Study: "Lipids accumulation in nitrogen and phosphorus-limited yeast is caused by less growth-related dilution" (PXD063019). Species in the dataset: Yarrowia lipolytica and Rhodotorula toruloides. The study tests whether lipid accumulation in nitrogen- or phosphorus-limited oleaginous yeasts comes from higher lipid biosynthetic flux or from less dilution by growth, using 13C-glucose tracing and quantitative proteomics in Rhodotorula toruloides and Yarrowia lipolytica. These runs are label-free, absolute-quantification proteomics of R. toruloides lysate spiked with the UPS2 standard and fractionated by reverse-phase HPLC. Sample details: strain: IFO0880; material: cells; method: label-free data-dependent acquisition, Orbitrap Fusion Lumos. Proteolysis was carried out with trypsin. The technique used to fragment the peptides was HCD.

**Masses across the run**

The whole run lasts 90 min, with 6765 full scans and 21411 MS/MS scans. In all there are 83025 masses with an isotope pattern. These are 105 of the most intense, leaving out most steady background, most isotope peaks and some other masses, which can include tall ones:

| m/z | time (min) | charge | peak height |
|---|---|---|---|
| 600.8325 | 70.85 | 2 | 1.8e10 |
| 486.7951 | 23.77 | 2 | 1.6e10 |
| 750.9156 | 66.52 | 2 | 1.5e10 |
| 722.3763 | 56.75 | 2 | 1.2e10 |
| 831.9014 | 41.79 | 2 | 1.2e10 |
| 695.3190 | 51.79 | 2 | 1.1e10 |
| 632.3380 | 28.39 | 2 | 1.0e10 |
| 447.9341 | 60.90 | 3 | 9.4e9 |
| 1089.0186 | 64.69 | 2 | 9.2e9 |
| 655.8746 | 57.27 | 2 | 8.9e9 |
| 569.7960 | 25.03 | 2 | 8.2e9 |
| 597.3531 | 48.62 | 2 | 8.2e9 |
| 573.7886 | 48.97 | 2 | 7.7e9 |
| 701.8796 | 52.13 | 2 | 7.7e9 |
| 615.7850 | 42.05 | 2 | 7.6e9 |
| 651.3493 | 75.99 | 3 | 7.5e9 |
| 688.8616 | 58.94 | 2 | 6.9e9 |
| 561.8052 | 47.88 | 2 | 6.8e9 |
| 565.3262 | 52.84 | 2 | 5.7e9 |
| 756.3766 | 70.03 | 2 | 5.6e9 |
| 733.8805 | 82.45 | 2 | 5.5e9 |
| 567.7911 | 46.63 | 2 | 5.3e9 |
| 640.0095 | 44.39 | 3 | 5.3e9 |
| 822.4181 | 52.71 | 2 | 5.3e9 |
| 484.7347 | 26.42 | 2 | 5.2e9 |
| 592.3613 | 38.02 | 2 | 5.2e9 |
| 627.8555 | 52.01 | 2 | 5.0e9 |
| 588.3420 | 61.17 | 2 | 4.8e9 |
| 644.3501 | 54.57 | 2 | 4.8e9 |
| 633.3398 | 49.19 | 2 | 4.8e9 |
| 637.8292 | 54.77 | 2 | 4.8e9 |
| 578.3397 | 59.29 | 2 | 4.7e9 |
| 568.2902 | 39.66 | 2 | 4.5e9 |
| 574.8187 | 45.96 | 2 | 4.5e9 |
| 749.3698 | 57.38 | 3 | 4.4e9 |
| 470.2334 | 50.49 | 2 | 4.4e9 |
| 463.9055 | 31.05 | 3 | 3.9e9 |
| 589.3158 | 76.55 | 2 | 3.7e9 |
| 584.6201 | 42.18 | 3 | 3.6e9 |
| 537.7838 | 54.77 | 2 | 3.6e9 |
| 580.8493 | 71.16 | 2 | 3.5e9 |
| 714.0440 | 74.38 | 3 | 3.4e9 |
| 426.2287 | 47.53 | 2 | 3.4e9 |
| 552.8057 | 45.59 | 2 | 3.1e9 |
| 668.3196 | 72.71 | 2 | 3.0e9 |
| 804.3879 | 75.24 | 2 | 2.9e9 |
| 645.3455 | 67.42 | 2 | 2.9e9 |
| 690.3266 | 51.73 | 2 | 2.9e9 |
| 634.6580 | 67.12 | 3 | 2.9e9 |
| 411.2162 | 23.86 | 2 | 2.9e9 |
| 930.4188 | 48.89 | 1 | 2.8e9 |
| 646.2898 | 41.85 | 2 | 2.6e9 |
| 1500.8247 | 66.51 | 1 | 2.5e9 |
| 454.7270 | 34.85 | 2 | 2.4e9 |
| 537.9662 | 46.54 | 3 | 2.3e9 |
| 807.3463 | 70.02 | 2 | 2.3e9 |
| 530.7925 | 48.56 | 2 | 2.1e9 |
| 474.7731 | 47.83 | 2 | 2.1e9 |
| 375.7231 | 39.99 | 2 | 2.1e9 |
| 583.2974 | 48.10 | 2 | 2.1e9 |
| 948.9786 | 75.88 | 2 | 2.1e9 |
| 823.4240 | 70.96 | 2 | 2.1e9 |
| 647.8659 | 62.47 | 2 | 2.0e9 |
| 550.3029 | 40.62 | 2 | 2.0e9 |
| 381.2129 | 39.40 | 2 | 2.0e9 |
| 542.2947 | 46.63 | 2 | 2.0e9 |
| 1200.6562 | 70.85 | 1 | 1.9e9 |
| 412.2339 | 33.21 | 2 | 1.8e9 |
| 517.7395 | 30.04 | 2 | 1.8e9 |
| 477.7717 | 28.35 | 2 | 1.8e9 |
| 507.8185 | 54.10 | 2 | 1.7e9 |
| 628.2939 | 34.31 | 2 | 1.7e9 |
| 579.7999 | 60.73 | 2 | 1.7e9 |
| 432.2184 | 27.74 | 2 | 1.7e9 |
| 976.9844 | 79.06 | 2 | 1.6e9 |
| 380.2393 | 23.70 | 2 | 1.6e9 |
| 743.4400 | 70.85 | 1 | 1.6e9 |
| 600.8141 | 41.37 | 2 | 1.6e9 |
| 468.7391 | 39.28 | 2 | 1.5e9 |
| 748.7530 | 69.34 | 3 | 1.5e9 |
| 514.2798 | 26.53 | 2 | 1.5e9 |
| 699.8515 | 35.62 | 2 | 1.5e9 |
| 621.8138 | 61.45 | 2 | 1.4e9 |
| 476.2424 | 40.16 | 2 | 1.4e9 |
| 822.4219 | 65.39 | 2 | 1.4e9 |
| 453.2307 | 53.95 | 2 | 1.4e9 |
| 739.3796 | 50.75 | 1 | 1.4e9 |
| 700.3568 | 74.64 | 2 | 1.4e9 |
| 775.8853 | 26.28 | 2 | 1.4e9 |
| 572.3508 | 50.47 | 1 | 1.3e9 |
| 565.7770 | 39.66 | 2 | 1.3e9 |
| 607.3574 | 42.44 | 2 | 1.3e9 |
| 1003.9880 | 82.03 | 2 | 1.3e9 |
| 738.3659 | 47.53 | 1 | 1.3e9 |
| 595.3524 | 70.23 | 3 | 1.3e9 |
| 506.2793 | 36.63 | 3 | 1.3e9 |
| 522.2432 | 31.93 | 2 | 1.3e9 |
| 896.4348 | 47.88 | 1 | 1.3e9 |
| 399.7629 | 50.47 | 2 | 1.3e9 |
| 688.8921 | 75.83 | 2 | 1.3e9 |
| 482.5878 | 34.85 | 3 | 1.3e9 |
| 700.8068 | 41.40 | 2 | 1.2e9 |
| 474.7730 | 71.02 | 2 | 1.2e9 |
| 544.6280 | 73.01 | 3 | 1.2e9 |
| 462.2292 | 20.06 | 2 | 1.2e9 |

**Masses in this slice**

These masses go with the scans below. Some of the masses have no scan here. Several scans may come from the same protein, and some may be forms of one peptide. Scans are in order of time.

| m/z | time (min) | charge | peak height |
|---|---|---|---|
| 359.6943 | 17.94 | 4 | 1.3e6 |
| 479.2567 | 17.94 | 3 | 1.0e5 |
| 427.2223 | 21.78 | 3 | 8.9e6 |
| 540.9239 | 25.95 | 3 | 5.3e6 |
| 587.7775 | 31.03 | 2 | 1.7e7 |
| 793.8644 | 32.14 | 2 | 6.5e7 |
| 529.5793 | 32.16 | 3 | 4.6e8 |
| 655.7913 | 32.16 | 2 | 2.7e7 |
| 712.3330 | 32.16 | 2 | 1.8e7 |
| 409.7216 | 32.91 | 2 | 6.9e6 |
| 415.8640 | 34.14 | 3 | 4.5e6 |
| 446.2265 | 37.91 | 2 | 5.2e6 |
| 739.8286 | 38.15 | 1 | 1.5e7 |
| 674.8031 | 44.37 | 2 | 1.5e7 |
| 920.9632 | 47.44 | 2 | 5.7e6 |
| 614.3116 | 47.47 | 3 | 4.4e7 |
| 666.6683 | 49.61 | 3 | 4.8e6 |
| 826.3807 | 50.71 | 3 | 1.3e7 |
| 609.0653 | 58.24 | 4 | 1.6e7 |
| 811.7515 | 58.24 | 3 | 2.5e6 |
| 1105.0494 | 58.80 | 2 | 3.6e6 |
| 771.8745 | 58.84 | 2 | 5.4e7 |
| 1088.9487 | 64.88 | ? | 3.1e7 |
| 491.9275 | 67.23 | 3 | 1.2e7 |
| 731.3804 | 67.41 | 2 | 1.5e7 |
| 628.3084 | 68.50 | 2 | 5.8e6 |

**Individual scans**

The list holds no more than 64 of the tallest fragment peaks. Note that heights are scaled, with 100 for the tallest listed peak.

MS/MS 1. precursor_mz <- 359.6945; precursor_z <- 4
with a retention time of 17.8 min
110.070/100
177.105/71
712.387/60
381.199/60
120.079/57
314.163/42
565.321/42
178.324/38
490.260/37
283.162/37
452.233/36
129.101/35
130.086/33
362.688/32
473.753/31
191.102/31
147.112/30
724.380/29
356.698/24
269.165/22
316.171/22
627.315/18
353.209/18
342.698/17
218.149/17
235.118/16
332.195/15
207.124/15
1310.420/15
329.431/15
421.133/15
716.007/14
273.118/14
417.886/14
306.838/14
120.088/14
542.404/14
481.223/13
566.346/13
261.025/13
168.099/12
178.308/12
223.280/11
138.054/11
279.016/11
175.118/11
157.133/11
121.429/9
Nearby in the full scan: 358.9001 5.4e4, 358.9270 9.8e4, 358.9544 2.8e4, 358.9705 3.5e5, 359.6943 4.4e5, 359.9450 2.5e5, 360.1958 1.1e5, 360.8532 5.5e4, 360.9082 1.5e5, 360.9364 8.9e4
Putative peptide: RSHALFPHASNAK, 0.99
Protein: histone acetyltransferase (AAT19DRAFT_11170, A0A2S9ZXG8)
Identified fragments:
  110.070 imm H
  120.079 imm F
  129.101 y1-H2O+
  130.086 y1-NH3+
  147.112 y1+
  191.102 b3++
  207.124 PH-CO internal
  218.149 y2+
  235.118 PH internal
  273.118 ASN internal
  283.162 b5++
  314.163 y6++
  316.171 b8+++
  332.195 y3+
  353.209 a3+
  356.698 b6++
  362.688 y7++
  381.199 b3+
  452.233 b4+
  473.753 b8++
  490.260 y5+
  565.321 b5+
  627.315 y6+
  712.387 b6+
  724.380 y7+

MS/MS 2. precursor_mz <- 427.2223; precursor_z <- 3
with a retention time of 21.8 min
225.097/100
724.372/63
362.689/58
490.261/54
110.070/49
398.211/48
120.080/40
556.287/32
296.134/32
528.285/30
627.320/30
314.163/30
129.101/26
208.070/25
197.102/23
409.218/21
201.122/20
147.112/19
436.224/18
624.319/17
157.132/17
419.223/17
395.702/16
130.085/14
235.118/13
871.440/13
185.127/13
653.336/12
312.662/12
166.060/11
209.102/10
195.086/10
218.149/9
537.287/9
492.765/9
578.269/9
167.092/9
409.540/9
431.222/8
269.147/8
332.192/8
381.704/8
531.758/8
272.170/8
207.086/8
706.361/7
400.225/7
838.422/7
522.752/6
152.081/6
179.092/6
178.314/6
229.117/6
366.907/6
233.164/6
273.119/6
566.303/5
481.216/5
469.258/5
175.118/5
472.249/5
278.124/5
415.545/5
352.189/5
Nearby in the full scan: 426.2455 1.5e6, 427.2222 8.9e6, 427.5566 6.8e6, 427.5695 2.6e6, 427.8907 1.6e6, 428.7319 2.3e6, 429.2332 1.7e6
Against scan 1, the neutral mass is about 156.10 Da lighter. The peaks in common include scan 1's y1+, y2+, y3+, y5+, y6+, y6++, y7+ and y7++. Moved by the same mass, divided by the ion's charge: that scan's b3+ to 225.097 (b2+ here), b4+ to 296.134 (b3+ here), b5+ to 409.218 (b4+ here), b6+ to 556.287 (b5+ here), b8++ to 395.702 (b7++ here).
Putative peptide: SHALFPHASNAK, 0.99
Protein: histone acetyltransferase (AAT19DRAFT_11170, A0A2S9ZXG8)
Identified fragments:
  110.070 imm H
  120.080 imm F
  129.101 y1-H2O+
  130.085 y1-NH3+
  147.112 y1+
  157.132 AL-CO internal
  185.127 AL internal
  197.102 a2+
  201.122 y2-NH3+
  207.086 b2-H2O+
  209.102 HA internal
  218.149 y2+
  225.097 b2+
  235.118 PH internal
  273.119 ASN internal
  278.124 b3-H2O+
  296.134 b3+
  314.163 y6++
  332.192 y3+
  362.689 y7++
  395.702 b7++
  398.211 y11+++
  409.218 b4+
  419.223 y4+
  431.222 b8++
  436.224 y8++
  469.258 HALF internal
  472.249 y5-H2O+
  490.261 y5+
  492.765 y9++
  522.752 b10-H2O++
  528.285 y10++
  531.758 b10++
  556.287 b5+
  578.269 PHASNA internal
  627.320 y6+
  653.336 b6+
  706.361 y7-H2O+
  724.372 y7+
  871.440 y8+

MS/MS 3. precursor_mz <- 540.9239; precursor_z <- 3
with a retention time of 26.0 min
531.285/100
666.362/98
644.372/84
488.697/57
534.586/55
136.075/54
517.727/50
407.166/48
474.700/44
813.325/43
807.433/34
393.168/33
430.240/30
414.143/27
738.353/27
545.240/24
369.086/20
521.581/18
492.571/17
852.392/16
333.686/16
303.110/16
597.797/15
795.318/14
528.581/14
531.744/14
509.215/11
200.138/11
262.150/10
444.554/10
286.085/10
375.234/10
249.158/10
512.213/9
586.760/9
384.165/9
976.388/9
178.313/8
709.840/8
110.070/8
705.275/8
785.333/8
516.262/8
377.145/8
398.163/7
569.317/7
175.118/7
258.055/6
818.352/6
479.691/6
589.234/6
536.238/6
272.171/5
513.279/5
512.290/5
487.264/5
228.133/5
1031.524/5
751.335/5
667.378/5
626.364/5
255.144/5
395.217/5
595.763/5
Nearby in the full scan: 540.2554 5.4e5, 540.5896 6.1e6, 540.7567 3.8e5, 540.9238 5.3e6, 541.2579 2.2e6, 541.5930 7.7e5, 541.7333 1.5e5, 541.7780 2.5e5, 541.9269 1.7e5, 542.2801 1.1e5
Putative peptide: GSGSHYSHYLTGTPR picked at isotope +1, 0.99
Protein: a variant or close relative of Isocitrate dehydrogenase [NAD] subunit 1, mitochondrial (Rt10032_c07g3058, A0A511KF91)
Identified fragments:
  110.070 imm H
  136.075 imm Y
  175.118 y1+
  255.144 y2-NH3+
  272.171 y2+
  395.217 y7-H2O++
  398.163 b8-H2O++
  407.166 b8++
  430.240 y4+
  479.691 b9-H2O++
  488.697 b9++
  492.571 y13+++
  513.279 y5-H2O+
  516.262 y9++
  521.581 y14+++
  531.285 y5+
  534.586 prec-H2O+++
  536.238 b10-H2O++
  545.240 b10++
  586.760 b11-H2O++
  589.234 b6+
  595.763 b11++
  597.797 y10++
  626.364 y6-H2O+
  644.372 y6+
  709.840 y12++
  738.353 y13++
  785.333 a8+
  795.318 b8-H2O+
  807.433 y7+
  813.325 b8+
  976.388 b9+
  1031.524 y9+

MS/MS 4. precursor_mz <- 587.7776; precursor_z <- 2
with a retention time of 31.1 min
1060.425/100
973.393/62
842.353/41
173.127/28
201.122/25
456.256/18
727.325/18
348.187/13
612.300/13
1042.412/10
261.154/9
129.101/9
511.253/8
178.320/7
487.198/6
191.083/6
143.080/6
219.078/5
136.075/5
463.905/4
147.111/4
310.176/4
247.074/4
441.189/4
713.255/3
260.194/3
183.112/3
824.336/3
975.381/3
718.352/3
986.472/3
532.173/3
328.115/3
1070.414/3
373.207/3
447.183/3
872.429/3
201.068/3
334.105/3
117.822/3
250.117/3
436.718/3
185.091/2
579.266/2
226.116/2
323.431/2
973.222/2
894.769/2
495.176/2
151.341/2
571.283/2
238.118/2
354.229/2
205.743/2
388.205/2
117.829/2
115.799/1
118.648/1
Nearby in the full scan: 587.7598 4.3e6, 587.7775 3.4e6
Putative peptide: no reliable match

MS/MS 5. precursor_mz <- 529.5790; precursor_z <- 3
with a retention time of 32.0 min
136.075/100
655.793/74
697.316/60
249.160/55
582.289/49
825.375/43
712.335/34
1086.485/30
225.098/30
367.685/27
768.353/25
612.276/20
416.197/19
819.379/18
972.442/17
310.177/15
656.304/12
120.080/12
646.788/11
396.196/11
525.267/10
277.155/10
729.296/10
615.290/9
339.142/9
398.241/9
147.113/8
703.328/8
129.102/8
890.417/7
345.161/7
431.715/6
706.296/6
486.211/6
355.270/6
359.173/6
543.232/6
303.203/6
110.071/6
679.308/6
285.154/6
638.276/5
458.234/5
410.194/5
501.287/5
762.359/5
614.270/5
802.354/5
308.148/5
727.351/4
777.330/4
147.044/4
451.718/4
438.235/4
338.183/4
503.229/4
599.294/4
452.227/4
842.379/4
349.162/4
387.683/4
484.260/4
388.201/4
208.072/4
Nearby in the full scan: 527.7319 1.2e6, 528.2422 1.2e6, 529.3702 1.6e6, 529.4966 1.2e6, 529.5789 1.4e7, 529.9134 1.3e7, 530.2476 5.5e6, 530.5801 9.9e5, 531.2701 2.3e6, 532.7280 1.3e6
Putative peptide: YLSHNFGADGSQYK, 0.99
Protein: BY PROTMAP: gi|342321713|gb|EGU13645.1| Salivary gland secretion 1 [Rhodotorula glutinis ATCC 204091] (FGENESH: predicted gene_3.543, A0A0K3CGB1)
Identified fragments:
  110.071 imm H
  120.080 imm F
  129.102 y1-H2O+
  136.075 imm Y
  147.113 y1+
  225.098 SH internal
  249.160 a2+
  277.155 b2+
  308.148 b5++
  310.177 y2+
  338.183 LSH internal
  339.142 SHN internal
  349.162 y6++
  410.194 b7++
  438.235 y3+
  452.227 LSHN internal
  486.211 SHNF internal
  503.229 b9++
  525.267 y4+
  582.289 y5+
  612.276 y11++
  615.290 b5+
  646.788 y12-H2O++
  655.793 y12++
  679.308 y6-H2O+
  697.316 y6+
  703.328 y13-H2O++
  712.335 y13++
  762.359 b6+
  768.353 y7+
  802.354 b7-NH3+
  819.379 b7+
  825.375 y8+
  890.417 b8+
  972.442 y9+
  1086.485 y10+

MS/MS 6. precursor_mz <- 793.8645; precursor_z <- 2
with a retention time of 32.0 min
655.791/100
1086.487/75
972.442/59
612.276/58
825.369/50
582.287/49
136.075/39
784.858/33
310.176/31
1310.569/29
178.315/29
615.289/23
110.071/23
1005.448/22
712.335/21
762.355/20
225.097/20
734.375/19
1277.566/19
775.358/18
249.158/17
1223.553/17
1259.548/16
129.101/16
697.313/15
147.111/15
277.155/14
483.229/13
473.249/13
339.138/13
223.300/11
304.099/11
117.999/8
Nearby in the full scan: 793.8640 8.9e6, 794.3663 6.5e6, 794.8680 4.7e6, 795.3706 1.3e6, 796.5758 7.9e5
Same neutral mass as scan 5, in a different charge state and at about the same time. Shared peaks include scan 5's y5+, y6+, y8+, y9+, y10+, y11++, y12++ and y13++.
Putative peptide: YLSHNFGADGSQYK, 0.99
Protein: BY PROTMAP: gi|342321713|gb|EGU13645.1| Salivary gland secretion 1 [Rhodotorula glutinis ATCC 204091] (FGENESH: predicted gene_3.543, A0A0K3CGB1)
Identified fragments:
  110.071 imm H
  129.101 y1-H2O+
  136.075 imm Y
  147.111 y1+
  225.097 SH internal
  249.158 a2+
  277.155 b2+
  310.176 y2+
  339.138 SHN internal
  483.229 b4-H2O+
  582.287 y5+
  612.276 y11++
  615.289 b5+
  655.791 y12++
  697.313 y6+
  712.335 y13++
  762.355 b6+
  784.858 prec-H2O++
  825.369 y8+
  972.442 y9+
  1005.448 b9+
  1086.487 y10+
  1223.553 y11+
  1259.548 b12-H2O+
  1277.566 b12+
  1310.569 y12+

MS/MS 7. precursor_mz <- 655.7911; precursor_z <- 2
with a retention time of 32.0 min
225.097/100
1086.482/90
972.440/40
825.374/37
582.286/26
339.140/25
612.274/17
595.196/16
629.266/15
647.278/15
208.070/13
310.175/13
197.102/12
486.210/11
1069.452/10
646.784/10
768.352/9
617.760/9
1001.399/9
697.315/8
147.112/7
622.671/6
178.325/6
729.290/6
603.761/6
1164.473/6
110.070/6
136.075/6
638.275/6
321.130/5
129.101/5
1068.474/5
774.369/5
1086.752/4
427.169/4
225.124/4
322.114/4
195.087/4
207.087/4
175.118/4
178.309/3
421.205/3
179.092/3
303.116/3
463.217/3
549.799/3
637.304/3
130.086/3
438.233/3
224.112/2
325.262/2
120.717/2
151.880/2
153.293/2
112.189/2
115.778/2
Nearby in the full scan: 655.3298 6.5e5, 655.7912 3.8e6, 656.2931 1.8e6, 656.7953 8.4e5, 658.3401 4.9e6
Against scan 6, the neutral mass is about 276.15 Da lighter. The two peak together, so the shorter may have broken off the longer in the ion source. Recurring here: scan 6's y1+, y2+, y5+, y6+, y8+, y9+, y10+ and y11++. Moved by the same mass: that scan's b5+ to 339.140 (b3+ here), b6+ to 486.210 (b4+ here), b9+ to 729.290 (b7+ here), b12+ to 1001.399 (b10+ here).
Putative peptide: SHNFGADGSQYK, 0.99
Protein: BY PROTMAP: gi|342321713|gb|EGU13645.1| Salivary gland secretion 1 [Rhodotorula glutinis ATCC 204091] (FGENESH: predicted gene_3.543, A0A0K3CGB1)
Identified fragments:
  110.070 imm H
  129.101 y1-H2O+
  130.086 y1-NH3+
  136.075 imm Y
  147.112 y1+
  197.102 a2+
  207.087 b2-H2O+
  225.097 b2+
  310.175 y2+
  321.130 b3-H2O+
  322.114 b3-NH3+
  339.140 b3+
  421.205 y3-NH3+
  438.233 y3+
  486.210 b4+
  582.286 y5+
  603.761 y11-NH3++
  612.274 y11++
  646.784 prec-H2O++
  647.278 prec-NH3++
  697.315 y6+
  729.290 b7+
  768.352 y7+
  825.374 y8+
  972.440 y9+
  1001.399 b10+
  1068.474 y10-H2O+
  1069.452 y10-NH3+
  1086.482 y10+
  1164.473 b11+

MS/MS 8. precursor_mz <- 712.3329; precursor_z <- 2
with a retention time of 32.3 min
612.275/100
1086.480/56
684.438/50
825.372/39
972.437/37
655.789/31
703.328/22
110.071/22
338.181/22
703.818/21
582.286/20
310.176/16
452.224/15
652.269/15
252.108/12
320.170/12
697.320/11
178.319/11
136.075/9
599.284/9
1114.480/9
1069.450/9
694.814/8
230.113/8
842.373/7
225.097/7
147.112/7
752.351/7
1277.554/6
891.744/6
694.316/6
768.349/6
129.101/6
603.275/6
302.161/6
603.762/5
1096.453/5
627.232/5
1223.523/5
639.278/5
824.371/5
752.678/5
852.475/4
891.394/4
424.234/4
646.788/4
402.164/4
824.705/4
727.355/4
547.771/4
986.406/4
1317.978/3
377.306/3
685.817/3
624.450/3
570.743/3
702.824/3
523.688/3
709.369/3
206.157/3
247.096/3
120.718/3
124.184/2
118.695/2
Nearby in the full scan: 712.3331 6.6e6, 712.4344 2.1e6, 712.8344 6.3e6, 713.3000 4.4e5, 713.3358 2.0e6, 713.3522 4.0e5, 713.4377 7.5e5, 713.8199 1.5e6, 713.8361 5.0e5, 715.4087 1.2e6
Compared with scan 7, the neutral mass is about 113.08 Da heavier. The two peak together, so the shorter may have broken off the longer in the ion source. Shared peaks include that scan's y2+, y5+, y6+, y7+, y8+, y9+, y10+ and y11++. Moved by the same mass: scan 7's b2+ to 338.181 (b3+ here), b3+ to 452.224 (b4+ here), b4+ to 599.284 (b5+ here), b7+ to 842.373 (b8+ here), b10+ to 1114.480 (b11+ here).
Putative peptide: LSHNFGADGSQYK, 0.99
Protein: BY PROTMAP: gi|342321713|gb|EGU13645.1| Salivary gland secretion 1 [Rhodotorula glutinis ATCC 204091] (FGENESH: predicted gene_3.543, A0A0K3CGB1)
Identified fragments:
  110.071 imm H
  129.101 y1-H2O+
  136.075 imm Y
  147.112 y1+
  225.097 SH internal
  252.108 HN internal
  310.176 y2+
  320.170 b3-H2O+
  338.181 b3+
  452.224 b4+
  582.286 y5+
  599.284 b5+
  603.275 y11-H2O++
  603.762 y11-NH3++
  612.275 y11++
  639.278 b12++
  646.788 y12-H2O++
  655.789 y12++
  697.320 y6+
  703.328 prec-H2O++
  703.818 prec-NH3++
  727.355 b7+
  768.349 y7+
  824.371 b8-H2O+
  825.372 y8+
  842.373 b8+
  972.437 y9+
  1069.450 y10-NH3+
  1086.480 y10+
  1114.480 b11+
  1277.554 b12+

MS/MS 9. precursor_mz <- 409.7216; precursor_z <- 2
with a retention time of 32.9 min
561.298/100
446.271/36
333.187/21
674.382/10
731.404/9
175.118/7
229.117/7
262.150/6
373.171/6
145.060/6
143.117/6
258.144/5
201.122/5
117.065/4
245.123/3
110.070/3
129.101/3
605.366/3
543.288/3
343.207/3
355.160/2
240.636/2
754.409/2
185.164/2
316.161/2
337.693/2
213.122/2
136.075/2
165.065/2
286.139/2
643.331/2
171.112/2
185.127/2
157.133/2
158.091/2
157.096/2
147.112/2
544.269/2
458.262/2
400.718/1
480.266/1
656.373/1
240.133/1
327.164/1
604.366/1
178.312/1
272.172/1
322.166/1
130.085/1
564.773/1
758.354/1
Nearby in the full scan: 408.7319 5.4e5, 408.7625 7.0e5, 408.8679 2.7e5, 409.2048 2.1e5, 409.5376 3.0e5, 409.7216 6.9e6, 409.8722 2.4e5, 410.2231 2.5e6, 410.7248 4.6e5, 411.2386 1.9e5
Putative peptide: SGIDLASR, 0.99
Protein: Alpha/Beta hydrolase fold (FGENESH: predicted gene_5.615, A0A0K3CBT0)
Identified fragments:
  117.065 a2+
  143.117 GI-CO internal
  145.060 b2+
  157.133 LA-CO internal
  158.091 y1-NH3+
  171.112 GI internal
  175.118 y1+
  185.127 LA internal
  201.122 ID-CO internal
  229.117 ID internal
  240.133 b3-H2O+
  245.123 y2-NH3+
  258.144 b3+
  262.150 y2+
  286.139 GID internal
  316.161 y3-NH3+
  333.187 y3+
  337.693 y6++
  355.160 b4-H2O+
  373.171 b4+
  400.718 prec-H2O++
  446.271 y4+
  543.288 y5-H2O+
  544.269 y5-NH3+
  561.298 y5+
  656.373 y6-H2O+
  674.382 y6+
  731.404 y7+

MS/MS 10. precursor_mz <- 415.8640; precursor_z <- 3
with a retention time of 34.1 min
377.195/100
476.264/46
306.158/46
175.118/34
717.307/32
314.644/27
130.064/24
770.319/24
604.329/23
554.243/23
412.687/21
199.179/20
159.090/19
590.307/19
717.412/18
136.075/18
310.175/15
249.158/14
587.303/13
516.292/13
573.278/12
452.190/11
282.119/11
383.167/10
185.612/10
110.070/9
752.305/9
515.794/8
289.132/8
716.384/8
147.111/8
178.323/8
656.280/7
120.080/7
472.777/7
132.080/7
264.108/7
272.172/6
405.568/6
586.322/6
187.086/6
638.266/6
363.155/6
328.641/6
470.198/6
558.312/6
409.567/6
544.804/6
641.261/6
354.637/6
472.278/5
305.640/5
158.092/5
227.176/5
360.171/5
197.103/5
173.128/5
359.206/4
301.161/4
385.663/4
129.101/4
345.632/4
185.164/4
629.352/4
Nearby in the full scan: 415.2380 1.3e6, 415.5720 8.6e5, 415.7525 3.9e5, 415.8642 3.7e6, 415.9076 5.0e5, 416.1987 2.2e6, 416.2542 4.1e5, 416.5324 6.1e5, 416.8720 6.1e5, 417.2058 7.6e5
Putative peptide: SGHTSWNVAMR, 0.99
Protein: Isocitrate dehydrogenase [NAD] subunit 1, mitochondrial (Rt10032_c07g3058, A0A511KF91)
Identified fragments:
  110.070 imm H
  158.092 y1-NH3+
  159.090 imm W
  175.118 y1+
  264.108 b3-H2O+
  282.119 b3+
  289.132 y2-NH3+
  306.158 y2+
  328.641 b6++
  360.171 y3-NH3+
  377.195 y3+
  383.167 b4+
  385.663 b7++
  452.190 b5-H2O+
  470.198 b5+
  476.264 y4+
  573.278 y5-NH3+
  590.307 y5+
  638.266 b6-H2O+
  656.280 b6+
  752.305 b7-H2O+
  770.319 b7+

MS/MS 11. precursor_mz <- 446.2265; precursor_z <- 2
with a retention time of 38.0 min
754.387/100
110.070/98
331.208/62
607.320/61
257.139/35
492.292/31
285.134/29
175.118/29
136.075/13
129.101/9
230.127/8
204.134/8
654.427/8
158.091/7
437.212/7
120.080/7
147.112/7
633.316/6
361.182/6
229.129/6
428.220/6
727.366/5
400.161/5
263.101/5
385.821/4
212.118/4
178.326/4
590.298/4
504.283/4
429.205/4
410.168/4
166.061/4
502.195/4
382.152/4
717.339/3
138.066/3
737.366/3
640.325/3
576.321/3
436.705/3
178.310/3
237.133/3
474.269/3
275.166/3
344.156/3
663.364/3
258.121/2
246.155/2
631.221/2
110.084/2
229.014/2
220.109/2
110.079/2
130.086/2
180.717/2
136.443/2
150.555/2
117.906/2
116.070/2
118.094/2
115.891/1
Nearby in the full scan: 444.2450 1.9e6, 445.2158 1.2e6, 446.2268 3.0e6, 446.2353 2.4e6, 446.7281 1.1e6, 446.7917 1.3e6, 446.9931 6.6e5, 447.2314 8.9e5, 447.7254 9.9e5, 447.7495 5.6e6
Putative peptide: HFDFVAR, 0.99
Protein: RHTO0S03e01926g1_1 (RHTO0S_03e01926g, A0A061ARQ9)
Identified fragments:
  110.070 imm H
  120.080 imm F
  158.091 y1-NH3+
  175.118 y1+
  229.129 y2-NH3+
  246.155 y2+
  257.139 a2+
  263.101 FD internal
  285.134 b2+
  382.152 b3-H2O+
  400.161 b3+
  410.168 FDF internal
  492.292 y4+
  590.298 y5-NH3+
  607.320 y5+
  717.339 b6+
  737.366 y6-NH3+
  754.387 y6+

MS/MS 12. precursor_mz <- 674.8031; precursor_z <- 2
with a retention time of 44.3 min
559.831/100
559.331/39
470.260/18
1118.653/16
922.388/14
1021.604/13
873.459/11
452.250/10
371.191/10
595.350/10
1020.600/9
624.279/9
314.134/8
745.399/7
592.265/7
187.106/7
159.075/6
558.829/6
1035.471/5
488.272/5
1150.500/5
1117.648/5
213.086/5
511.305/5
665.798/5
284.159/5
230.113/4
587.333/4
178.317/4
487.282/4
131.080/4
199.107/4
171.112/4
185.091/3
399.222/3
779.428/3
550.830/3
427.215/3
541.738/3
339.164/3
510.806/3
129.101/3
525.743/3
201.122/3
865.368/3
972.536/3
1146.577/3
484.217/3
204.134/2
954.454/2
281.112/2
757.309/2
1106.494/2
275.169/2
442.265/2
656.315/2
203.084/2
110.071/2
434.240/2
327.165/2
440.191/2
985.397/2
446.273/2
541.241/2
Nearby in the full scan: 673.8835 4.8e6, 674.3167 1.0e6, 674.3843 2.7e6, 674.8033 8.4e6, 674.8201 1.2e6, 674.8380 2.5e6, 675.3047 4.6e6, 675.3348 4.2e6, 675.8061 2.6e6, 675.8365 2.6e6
Putative peptide: TPDLGGTSHTTDF, 0.99
Protein: Isocitrate dehydrogenase [NAD] subunit 1, mitochondrial (Rt10032_c07g3058, A0A511KF91)
Identified fragments:
  110.071 imm H
  171.112 a2+
  199.107 b2+
  281.112 y2+
  314.134 b3+
  399.222 a4+
  427.215 b4+
  525.743 b11-H2O++
  592.265 b12++
  624.279 y12++
  665.798 prec-H2O++
  865.368 y8+
  922.388 y9+
  1035.471 y10+
  1150.500 y11+

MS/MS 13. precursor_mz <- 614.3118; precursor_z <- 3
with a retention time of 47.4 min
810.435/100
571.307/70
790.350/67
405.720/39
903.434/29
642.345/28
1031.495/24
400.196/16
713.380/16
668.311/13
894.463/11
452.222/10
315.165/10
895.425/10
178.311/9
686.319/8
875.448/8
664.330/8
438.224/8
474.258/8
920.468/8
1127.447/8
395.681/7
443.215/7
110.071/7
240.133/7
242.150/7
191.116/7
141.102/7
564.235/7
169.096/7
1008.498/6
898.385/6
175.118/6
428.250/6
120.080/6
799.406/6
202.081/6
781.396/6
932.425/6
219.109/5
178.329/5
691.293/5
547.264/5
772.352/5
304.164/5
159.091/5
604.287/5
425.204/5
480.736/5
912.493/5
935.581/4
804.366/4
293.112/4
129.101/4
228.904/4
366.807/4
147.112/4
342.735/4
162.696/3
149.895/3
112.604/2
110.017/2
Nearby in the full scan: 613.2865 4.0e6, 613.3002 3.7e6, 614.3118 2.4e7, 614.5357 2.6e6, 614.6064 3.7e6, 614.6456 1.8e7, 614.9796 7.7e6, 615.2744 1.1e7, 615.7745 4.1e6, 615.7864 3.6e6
Putative peptide: VYHFGGELQPAAPPTEK, 0.99
Protein: Transcriptional adapter 2 (Rt10032_c04g2124, A0A511KCL1)
Identified fragments:
  110.071 imm H
  120.080 imm F
  129.101 y1-H2O+
  141.102 PA-CO internal
  147.112 y1+
  169.096 PA internal
  240.133 PAA internal
  242.150 LQ internal
  395.681 b7++
  400.196 b3+
  405.720 y8++
  425.204 PPTE internal
  443.215 b8-H2O++
  452.222 b8++
  474.258 y4+
  547.264 b4+
  571.307 y5+
  604.287 b5+
  642.345 y6+
  713.380 y7+
  790.350 b7+
  810.435 y8+
  903.434 b8+
  1031.495 b9+

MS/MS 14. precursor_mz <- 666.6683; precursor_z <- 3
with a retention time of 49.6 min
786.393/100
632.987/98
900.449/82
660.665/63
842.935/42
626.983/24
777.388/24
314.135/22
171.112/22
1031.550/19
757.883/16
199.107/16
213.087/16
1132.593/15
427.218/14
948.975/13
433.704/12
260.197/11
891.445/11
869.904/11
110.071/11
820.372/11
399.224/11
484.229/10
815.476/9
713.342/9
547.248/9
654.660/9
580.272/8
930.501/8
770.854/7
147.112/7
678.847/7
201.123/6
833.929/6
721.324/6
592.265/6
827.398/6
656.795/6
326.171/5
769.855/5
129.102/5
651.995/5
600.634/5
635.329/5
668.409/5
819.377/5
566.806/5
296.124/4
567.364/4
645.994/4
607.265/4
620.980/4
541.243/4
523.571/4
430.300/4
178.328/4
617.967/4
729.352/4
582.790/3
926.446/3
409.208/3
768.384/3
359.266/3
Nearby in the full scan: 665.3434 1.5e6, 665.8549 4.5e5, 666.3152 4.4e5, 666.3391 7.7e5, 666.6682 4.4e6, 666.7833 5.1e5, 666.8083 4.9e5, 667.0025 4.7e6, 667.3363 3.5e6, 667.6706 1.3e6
Against scan 12, the neutral mass is about 649.39 Da heavier. The peaks in common include that scan's b2+, b3+, b4+ and b12++. Shifted by that mass, divided by the ion's charge: scan 12's y2+ to 930.501 (y8+ here), y12++ to 948.975 (y18++ here).
Putative peptide: TPDLGGTSHTTDFTHAVIK, 0.99
Protein: Isocitrate dehydrogenase [NAD] subunit 1, mitochondrial (Rt10032_c07g3058, A0A511KF91)
Identified fragments:
  110.071 imm H
  129.102 y1-H2O+
  147.112 y1+
  171.112 a2+
  199.107 b2+
  213.087 PD internal
  260.197 y2+
  296.124 b3-H2O+
  314.135 b3+
  326.171 PDL internal
  359.266 y3+
  399.224 a4+
  409.208 b4-H2O+
  427.218 b4+
  430.300 y4+
  433.704 b9++
  484.229 b10++
  566.806 y10++
  567.364 y5+
  592.265 b12++
  600.634 y17+++
  632.987 y18+++
  635.329 y11++
  656.795 b13-H2O++
  660.665 prec-H2O+++
  668.409 y6+
  678.847 y12++
  757.883 y14++
  777.388 y15-H2O++
  786.393 y15++
  815.476 y7+
  820.372 b16++
  833.929 y16-H2O++
  842.935 y16++
  869.904 b17++
  891.445 y17-H2O++
  900.449 y17++
  926.446 b18++
  930.501 y8+
  948.975 y18++
  1031.550 y9+
  1132.593 y10+

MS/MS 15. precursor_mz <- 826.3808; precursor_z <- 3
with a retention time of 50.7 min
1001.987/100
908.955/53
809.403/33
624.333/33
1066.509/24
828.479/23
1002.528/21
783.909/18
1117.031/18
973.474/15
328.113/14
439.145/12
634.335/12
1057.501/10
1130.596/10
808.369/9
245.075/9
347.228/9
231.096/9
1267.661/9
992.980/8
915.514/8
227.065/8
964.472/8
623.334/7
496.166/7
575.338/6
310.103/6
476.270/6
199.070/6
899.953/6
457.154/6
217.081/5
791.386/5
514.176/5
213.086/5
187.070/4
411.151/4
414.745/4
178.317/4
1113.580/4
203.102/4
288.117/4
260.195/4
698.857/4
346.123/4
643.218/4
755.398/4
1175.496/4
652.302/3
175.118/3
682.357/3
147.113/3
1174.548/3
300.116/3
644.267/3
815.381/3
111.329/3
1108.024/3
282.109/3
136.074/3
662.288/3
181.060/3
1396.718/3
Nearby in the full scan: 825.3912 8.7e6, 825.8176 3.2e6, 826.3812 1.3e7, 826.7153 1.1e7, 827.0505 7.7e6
Putative peptide: EN(+0.98)TEGEYSGLEHQSSPGVVESLK, 0.98
Protein: Isocitrate dehydrogenase [NAD] subunit 1, mitochondrial (Rt10032_c07g3058, A0A511KF91)
Identified fragments:
  136.074 imm Y
  147.113 y1+
  187.070 EG internal
  203.102 TE-CO internal
  213.086 TE-H2O internal
  217.081 a2+
  227.065 b2-H2O+
  231.096 TE internal
  245.075 b2+
  260.195 y2+
  288.117 TEG internal
  328.113 b3-H2O+
  346.123 b3+
  347.228 y3+
  414.745 y8++
  457.154 b4-H2O+
  476.270 y4+
  514.176 b5-H2O+
  575.338 y5+
  634.335 y12++
  643.218 b6-H2O+
  698.857 y13++
  755.398 y14++
  783.909 y15++
  828.479 y8+
  899.953 y17-H2O++
  908.955 y17++
  915.514 y9+
  964.472 y18-H2O++
  973.474 y18++
  992.980 y19-H2O++
  1001.987 y19++
  1057.501 y20-H2O++
  1066.509 y20++
  1108.024 y21-H2O++
  1113.580 y11-NH3+
  1117.031 y21++
  1130.596 y11+
  1174.548 y22++
  1267.661 y12+
  1396.718 y13+

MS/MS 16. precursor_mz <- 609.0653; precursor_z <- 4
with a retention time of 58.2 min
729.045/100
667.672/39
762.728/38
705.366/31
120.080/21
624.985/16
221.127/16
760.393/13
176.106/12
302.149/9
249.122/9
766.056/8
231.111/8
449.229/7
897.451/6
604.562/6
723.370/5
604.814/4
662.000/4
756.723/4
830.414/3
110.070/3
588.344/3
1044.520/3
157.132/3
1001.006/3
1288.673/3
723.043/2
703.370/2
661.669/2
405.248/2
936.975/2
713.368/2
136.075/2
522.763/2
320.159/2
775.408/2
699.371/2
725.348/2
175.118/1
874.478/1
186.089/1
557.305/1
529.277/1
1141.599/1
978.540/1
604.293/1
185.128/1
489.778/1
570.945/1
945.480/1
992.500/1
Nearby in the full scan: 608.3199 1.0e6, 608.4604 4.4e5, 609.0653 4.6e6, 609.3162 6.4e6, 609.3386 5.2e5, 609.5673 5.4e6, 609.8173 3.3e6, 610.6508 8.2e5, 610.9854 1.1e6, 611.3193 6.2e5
Putative peptide: FTAIQGRPLNQYFHGDGTLAAR, 0.99
Protein: Chitin synthase (FGENESH: predicted gene_6.420, A0A0K3CGD5)
Identified fragments:
  110.070 imm H
  120.080 imm F
  136.075 imm Y
  157.132 AI-CO internal
  175.118 y1+
  185.128 AI internal
  221.127 a2+
  231.111 b2-H2O+
  249.122 b2+
  302.149 b3-H2O+
  320.159 b3+
  449.229 y9++
  522.763 y10++
  529.277 y19++++
  588.344 y6+
  604.293 y11++
  604.562 prec-H2O++++
  604.814 prec-NH3++++
  624.985 y17+++
  667.672 y18+++
  703.370 y7+
  705.366 y19+++
  725.348 y13++
  729.045 y20+++
  760.393 y8+
  762.728 y21+++
  830.414 y15++
  897.451 y9+
  936.975 y17++
  1001.006 y18++
  1044.520 y10+

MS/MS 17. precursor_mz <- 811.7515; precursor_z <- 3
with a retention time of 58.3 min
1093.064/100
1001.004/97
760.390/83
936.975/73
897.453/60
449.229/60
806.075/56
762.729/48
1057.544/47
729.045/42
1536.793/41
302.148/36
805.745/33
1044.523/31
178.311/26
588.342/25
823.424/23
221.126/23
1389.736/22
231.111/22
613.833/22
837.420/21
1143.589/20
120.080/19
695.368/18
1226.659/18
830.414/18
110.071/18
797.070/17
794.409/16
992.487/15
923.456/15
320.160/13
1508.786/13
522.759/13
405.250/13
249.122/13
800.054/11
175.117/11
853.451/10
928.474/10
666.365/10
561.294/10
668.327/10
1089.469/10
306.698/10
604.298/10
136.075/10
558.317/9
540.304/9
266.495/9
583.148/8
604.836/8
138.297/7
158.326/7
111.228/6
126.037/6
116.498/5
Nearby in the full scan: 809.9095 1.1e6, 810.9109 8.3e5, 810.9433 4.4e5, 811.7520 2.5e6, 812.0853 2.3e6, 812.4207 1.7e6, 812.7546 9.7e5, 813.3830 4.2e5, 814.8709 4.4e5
Same neutral mass as scan 16, at another charge and at about the same time. The peaks in common include scan 16's y10+, y10++, y11++, y15++, y17++, y18++, y20+++ and y21+++.
Putative peptide: FTAIQGRPLNQYFHGDGTLAAR, 0.99
Protein: Chitin synthase (FGENESH: predicted gene_6.420, A0A0K3CGD5)
Identified fragments:
  110.071 imm H
  120.080 imm F
  136.075 imm Y
  175.117 y1+
  221.126 a2+
  231.111 b2-H2O+
  249.122 b2+
  302.148 b3-H2O+
  320.160 b3+
  449.229 y9++
  522.759 y10++
  561.294 b5+
  588.342 y6+
  604.298 y11++
  604.836 b11-H2O++
  613.833 b11++
  668.327 y12++
  695.368 b12++
  729.045 y20+++
  760.390 y8+
  762.729 y21+++
  805.745 prec-H2O+++
  806.075 prec-NH3+++
  830.414 y15++
  837.420 b14++
  897.453 y9+
  923.456 b16++
  928.474 y17-NH3++
  936.975 y17++
  992.487 y18-NH3++
  1001.004 y18++
  1044.523 y10+
  1057.544 y19++
  1093.064 y20++
  1143.589 y21++
  1226.659 b11+
  1389.736 b12+
  1536.793 b13+

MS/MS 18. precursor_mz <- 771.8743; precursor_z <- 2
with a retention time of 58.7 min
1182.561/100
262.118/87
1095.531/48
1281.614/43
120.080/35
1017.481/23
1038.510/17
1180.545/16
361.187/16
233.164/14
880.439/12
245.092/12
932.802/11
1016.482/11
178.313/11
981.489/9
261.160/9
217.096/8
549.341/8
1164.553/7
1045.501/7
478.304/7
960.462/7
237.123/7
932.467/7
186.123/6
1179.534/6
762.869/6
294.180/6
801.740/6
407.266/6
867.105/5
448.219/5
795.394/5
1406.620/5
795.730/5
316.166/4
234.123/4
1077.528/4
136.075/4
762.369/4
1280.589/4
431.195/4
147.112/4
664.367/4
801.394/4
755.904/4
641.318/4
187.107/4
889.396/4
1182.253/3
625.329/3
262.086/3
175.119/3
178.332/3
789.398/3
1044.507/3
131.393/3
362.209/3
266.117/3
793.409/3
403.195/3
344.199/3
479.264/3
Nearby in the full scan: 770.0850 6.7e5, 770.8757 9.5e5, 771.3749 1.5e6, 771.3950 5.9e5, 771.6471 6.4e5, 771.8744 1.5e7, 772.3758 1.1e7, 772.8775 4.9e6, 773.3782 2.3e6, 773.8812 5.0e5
Putative peptide: FNVSGGTSEDAALFK, 0.99
Protein: Isocitrate dehydrogenase [NAD] subunit 1, mitochondrial (Rt10032_c07g3058, A0A511KF91)
Identified fragments:
  120.080 imm F
  147.112 y1+
  187.107 VS internal
  234.123 a2+
  245.092 b2-NH3+
  262.118 b2+
  294.180 y2+
  361.187 b3+
  407.266 y3+
  431.195 b4-NH3+
  448.219 b4+
  478.304 y4+
  549.341 y5+
  641.318 y13++
  664.367 y6+
  762.869 prec-H2O++
  793.409 y7+
  880.439 y8+
  981.489 y9+
  1038.510 y10+
  1077.528 y11-H2O+
  1095.531 y11+
  1164.553 y12-H2O+
  1182.561 y12+
Another precursor seems to contribute: FLTYGGNYSTYVR [z=2] - y1+ 175.119, b2+ 261.160, b3+ 362.209, y5+ 625.329, y9+ 1016.482, y11+ 1280.589

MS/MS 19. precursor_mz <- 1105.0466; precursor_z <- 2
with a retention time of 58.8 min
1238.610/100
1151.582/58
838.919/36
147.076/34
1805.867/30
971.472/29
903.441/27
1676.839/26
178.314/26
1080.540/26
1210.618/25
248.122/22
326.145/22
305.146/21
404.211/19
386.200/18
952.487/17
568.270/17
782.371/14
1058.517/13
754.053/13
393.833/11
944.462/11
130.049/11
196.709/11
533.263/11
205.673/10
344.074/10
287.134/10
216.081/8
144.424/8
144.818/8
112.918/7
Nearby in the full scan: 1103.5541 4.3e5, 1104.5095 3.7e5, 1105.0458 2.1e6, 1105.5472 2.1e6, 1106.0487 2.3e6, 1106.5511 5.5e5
Putative peptide: IRYVGSFEQASPNNIEVGTQ, 0.99
Protein: BY PROTMAP: gi|342321713|gb|EGU13645.1| Salivary gland secretion 1 [Rhodotorula glutinis ATCC 204091] (FGENESH: predicted gene_3.543, A0A0K3CGB1)
Identified fragments:
  130.049 y1-NH3+
  147.076 y1+
  248.122 y2+
  287.134 y3-H2O+
  305.146 y3+
  326.145 PNN internal
  386.200 y4-H2O+
  404.211 y4+
  533.263 y5+
  568.270 PNNIE internal
  782.371 b14++
  838.919 b15++
  903.441 b16++
  944.462 b17-NH3++
  952.487 b8+
  971.472 y9+
  1058.517 y10+
  1080.540 b9+
  1151.582 b10+
  1210.618 a11+
  1238.610 b11+
  1676.839 b15+
  1805.867 b16+

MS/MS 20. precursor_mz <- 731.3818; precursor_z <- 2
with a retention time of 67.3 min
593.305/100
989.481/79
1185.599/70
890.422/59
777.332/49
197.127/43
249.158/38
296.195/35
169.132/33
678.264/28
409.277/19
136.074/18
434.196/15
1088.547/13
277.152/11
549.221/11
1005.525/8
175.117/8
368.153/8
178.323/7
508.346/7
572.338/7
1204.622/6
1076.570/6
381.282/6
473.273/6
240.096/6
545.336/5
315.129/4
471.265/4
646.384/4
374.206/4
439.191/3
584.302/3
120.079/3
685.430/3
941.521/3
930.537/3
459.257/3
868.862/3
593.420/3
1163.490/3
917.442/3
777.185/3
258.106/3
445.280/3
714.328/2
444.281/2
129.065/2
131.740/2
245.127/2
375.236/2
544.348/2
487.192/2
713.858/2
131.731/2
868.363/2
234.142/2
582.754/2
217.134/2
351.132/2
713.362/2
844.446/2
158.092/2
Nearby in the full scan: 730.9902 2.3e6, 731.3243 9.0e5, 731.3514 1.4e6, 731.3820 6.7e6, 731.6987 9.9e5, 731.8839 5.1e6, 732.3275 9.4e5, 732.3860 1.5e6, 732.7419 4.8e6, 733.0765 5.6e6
Putative peptide: YLPVVIVEDGSDR, 0.99
Protein: Glucosamine 6-phosphate N-acetyltransferase (FGENESH: predicted gene_2.496, A0A0K3CE61)
Identified fragments:
  136.074 imm Y
  158.092 y1-NH3+
  169.132 PV-CO internal
  175.117 y1+
  197.127 PV internal
  249.158 a2+
  277.152 b2+
  296.195 PVV internal
  374.206 b3+
  409.277 LPVV internal
  434.196 y4+
  445.280 a4+
  473.273 b4+
  508.346 PVVIV internal
  544.348 a5+
  549.221 y5+
  572.338 b5+
  584.302 y11-H2O++
  593.305 y11++
  678.264 y6+
  685.430 b6+
  777.332 y7+
  890.422 y8+
  989.481 y9+
  1088.547 y10+
  1185.599 y11+

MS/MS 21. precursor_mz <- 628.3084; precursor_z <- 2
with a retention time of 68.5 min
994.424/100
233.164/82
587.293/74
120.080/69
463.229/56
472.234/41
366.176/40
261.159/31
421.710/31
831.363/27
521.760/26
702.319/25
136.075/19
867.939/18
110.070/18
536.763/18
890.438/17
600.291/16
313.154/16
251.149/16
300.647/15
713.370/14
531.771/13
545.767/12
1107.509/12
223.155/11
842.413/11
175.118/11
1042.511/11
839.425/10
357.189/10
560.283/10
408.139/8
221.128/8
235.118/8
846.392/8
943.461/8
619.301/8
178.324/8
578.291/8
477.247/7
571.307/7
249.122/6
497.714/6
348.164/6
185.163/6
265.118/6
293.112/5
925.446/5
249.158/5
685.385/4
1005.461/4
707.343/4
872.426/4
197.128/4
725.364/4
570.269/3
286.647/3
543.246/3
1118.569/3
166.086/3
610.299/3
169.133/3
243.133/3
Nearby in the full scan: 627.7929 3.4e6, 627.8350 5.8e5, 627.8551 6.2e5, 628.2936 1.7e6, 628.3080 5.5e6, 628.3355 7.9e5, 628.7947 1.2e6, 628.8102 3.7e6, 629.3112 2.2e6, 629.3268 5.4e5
Putative peptide: HLDPHIETFF, 0.99
Protein: DNA polymerase (Rt10032_c01g0450, A0A511K7V3)
Identified fragments:
  110.070 imm H
  120.080 imm F
  166.086 y1+
  221.128 TF-CO internal
  223.155 a2+
  235.118 PH internal
  243.133 IE internal
  249.122 TF internal
  251.149 b2+
  300.647 b5++
  313.154 y2+
  348.164 b3-H2O+
  357.189 b6++
  366.176 b3+
  421.710 b7++
  463.229 b4+
  472.234 b8++
  477.247 PHIE internal
  536.763 b9-H2O++
  543.246 y4+
  545.767 b9++
  578.291 PHIET internal
  600.291 b5+
  619.301 prec-H2O++
  713.370 b6+
  725.364 PHIETF internal
  842.413 b7+
  872.426 y7-H2O+
  890.438 y7+
  925.446 b8-H2O+
  943.461 b8+
  1005.461 y8+

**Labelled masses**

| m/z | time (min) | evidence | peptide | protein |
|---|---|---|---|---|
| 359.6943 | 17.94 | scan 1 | RSHALFPHASNAK | histone acetyltransferase (A0A2S9ZXG8) |
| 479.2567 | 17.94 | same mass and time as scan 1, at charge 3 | RSHALFPHASNAK | histone acetyltransferase (A0A2S9ZXG8) |
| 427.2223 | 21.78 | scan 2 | SHALFPHASNAK | histone acetyltransferase (A0A2S9ZXG8) |
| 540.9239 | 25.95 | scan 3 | GSGSHYSHYLTGTPR picked at isotope +1 | a variant or close relative of Isocitrate dehydrogenase [NAD] subunit 1, mitochondrial (A0A511KF91) |
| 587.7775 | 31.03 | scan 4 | not assigned | - |
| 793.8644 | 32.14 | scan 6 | YLSHNFGADGSQYK | BY PROTMAP: gi|342321713|gb|EGU13645.1| Salivary gland secretion 1 [Rhodotorula glutinis ATCC 204091] (A0A0K3CGB1) |
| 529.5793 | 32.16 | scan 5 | YLSHNFGADGSQYK | BY PROTMAP: gi|342321713|gb|EGU13645.1| Salivary gland secretion 1 [Rhodotorula glutinis ATCC 204091] (A0A0K3CGB1) |
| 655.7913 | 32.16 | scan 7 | SHNFGADGSQYK | BY PROTMAP: gi|342321713|gb|EGU13645.1| Salivary gland secretion 1 [Rhodotorula glutinis ATCC 204091] (A0A0K3CGB1) |
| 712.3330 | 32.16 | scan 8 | LSHNFGADGSQYK | BY PROTMAP: gi|342321713|gb|EGU13645.1| Salivary gland secretion 1 [Rhodotorula glutinis ATCC 204091] (A0A0K3CGB1) |
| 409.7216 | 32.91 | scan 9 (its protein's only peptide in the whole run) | SGIDLASR | Alpha/Beta hydrolase fold (A0A0K3CBT0) (rests on one peptide) |
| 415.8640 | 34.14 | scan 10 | SGHTSWNVAMR | Isocitrate dehydrogenase [NAD] subunit 1, mitochondrial (A0A511KF91) |
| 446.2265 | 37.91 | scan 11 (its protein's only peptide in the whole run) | HFDFVAR | RHTO0S03e01926g1_1 (A0A061ARQ9) (rests on one peptide) |
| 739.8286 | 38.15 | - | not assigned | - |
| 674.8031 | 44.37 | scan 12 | TPDLGGTSHTTDF | Isocitrate dehydrogenase [NAD] subunit 1, mitochondrial (A0A511KF91) |
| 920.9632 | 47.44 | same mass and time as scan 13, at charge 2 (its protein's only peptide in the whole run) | VYHFGGELQPAAPPTEK | Transcriptional adapter 2 (A0A511KCL1) (rests on one peptide) |
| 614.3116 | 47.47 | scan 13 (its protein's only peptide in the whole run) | VYHFGGELQPAAPPTEK | Transcriptional adapter 2 (A0A511KCL1) (rests on one peptide) |
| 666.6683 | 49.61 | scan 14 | TPDLGGTSHTTDFTHAVIK | Isocitrate dehydrogenase [NAD] subunit 1, mitochondrial (A0A511KF91) |
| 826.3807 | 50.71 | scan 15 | EN(+0.98)TEGEYSGLEHQSSPGVVESLK | Isocitrate dehydrogenase [NAD] subunit 1, mitochondrial (A0A511KF91) |
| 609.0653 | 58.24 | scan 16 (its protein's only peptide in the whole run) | FTAIQGRPLNQYFHGDGTLAAR | Chitin synthase (A0A0K3CGD5) (rests on one peptide) |
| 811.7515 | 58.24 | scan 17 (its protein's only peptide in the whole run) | FTAIQGRPLNQYFHGDGTLAAR | Chitin synthase (A0A0K3CGD5) (rests on one peptide) |
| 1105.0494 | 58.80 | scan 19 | IRYVGSFEQASPNNIEVGTQ | BY PROTMAP: gi|342321713|gb|EGU13645.1| Salivary gland secretion 1 [Rhodotorula glutinis ATCC 204091] (A0A0K3CGB1) |
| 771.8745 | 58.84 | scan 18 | FNVSGGTSEDAALFK | Isocitrate dehydrogenase [NAD] subunit 1, mitochondrial (A0A511KF91) |
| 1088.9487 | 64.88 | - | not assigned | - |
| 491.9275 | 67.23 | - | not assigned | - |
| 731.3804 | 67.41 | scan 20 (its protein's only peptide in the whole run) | YLPVVIVEDGSDR | Glucosamine 6-phosphate N-acetyltransferase (A0A0K3CE61) (rests on one peptide) |
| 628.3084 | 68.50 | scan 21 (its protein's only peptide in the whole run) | HLDPHIETFF | DNA polymerase (A0A511K7V3) (rests on one peptide) |

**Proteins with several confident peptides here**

- Scans 1 and 2: 2 peptides of histone acetyltransferase (AAT19DRAFT_11170, A0A2S9ZXG8). These scans cover residues 33-45 of its 567 residues.
- Scans 3, 10, 12, 14, 15 and 18: 6 peptides of Isocitrate dehydrogenase [NAD] subunit 1, mitochondrial (Rt10032_c07g3058, A0A511KF91) or of its close relatives.
- Scans 5, 6, 7, 8 and 19: 4 peptides of BY PROTMAP: gi|342321713|gb|EGU13645.1| Salivary gland secretion 1 [Rhodotorula glutinis ATCC 204091] (FGENESH: predicted gene_3.543, A0A0K3CGB1). These scans cover residues 758-771 and 802-821 of its 840 residues.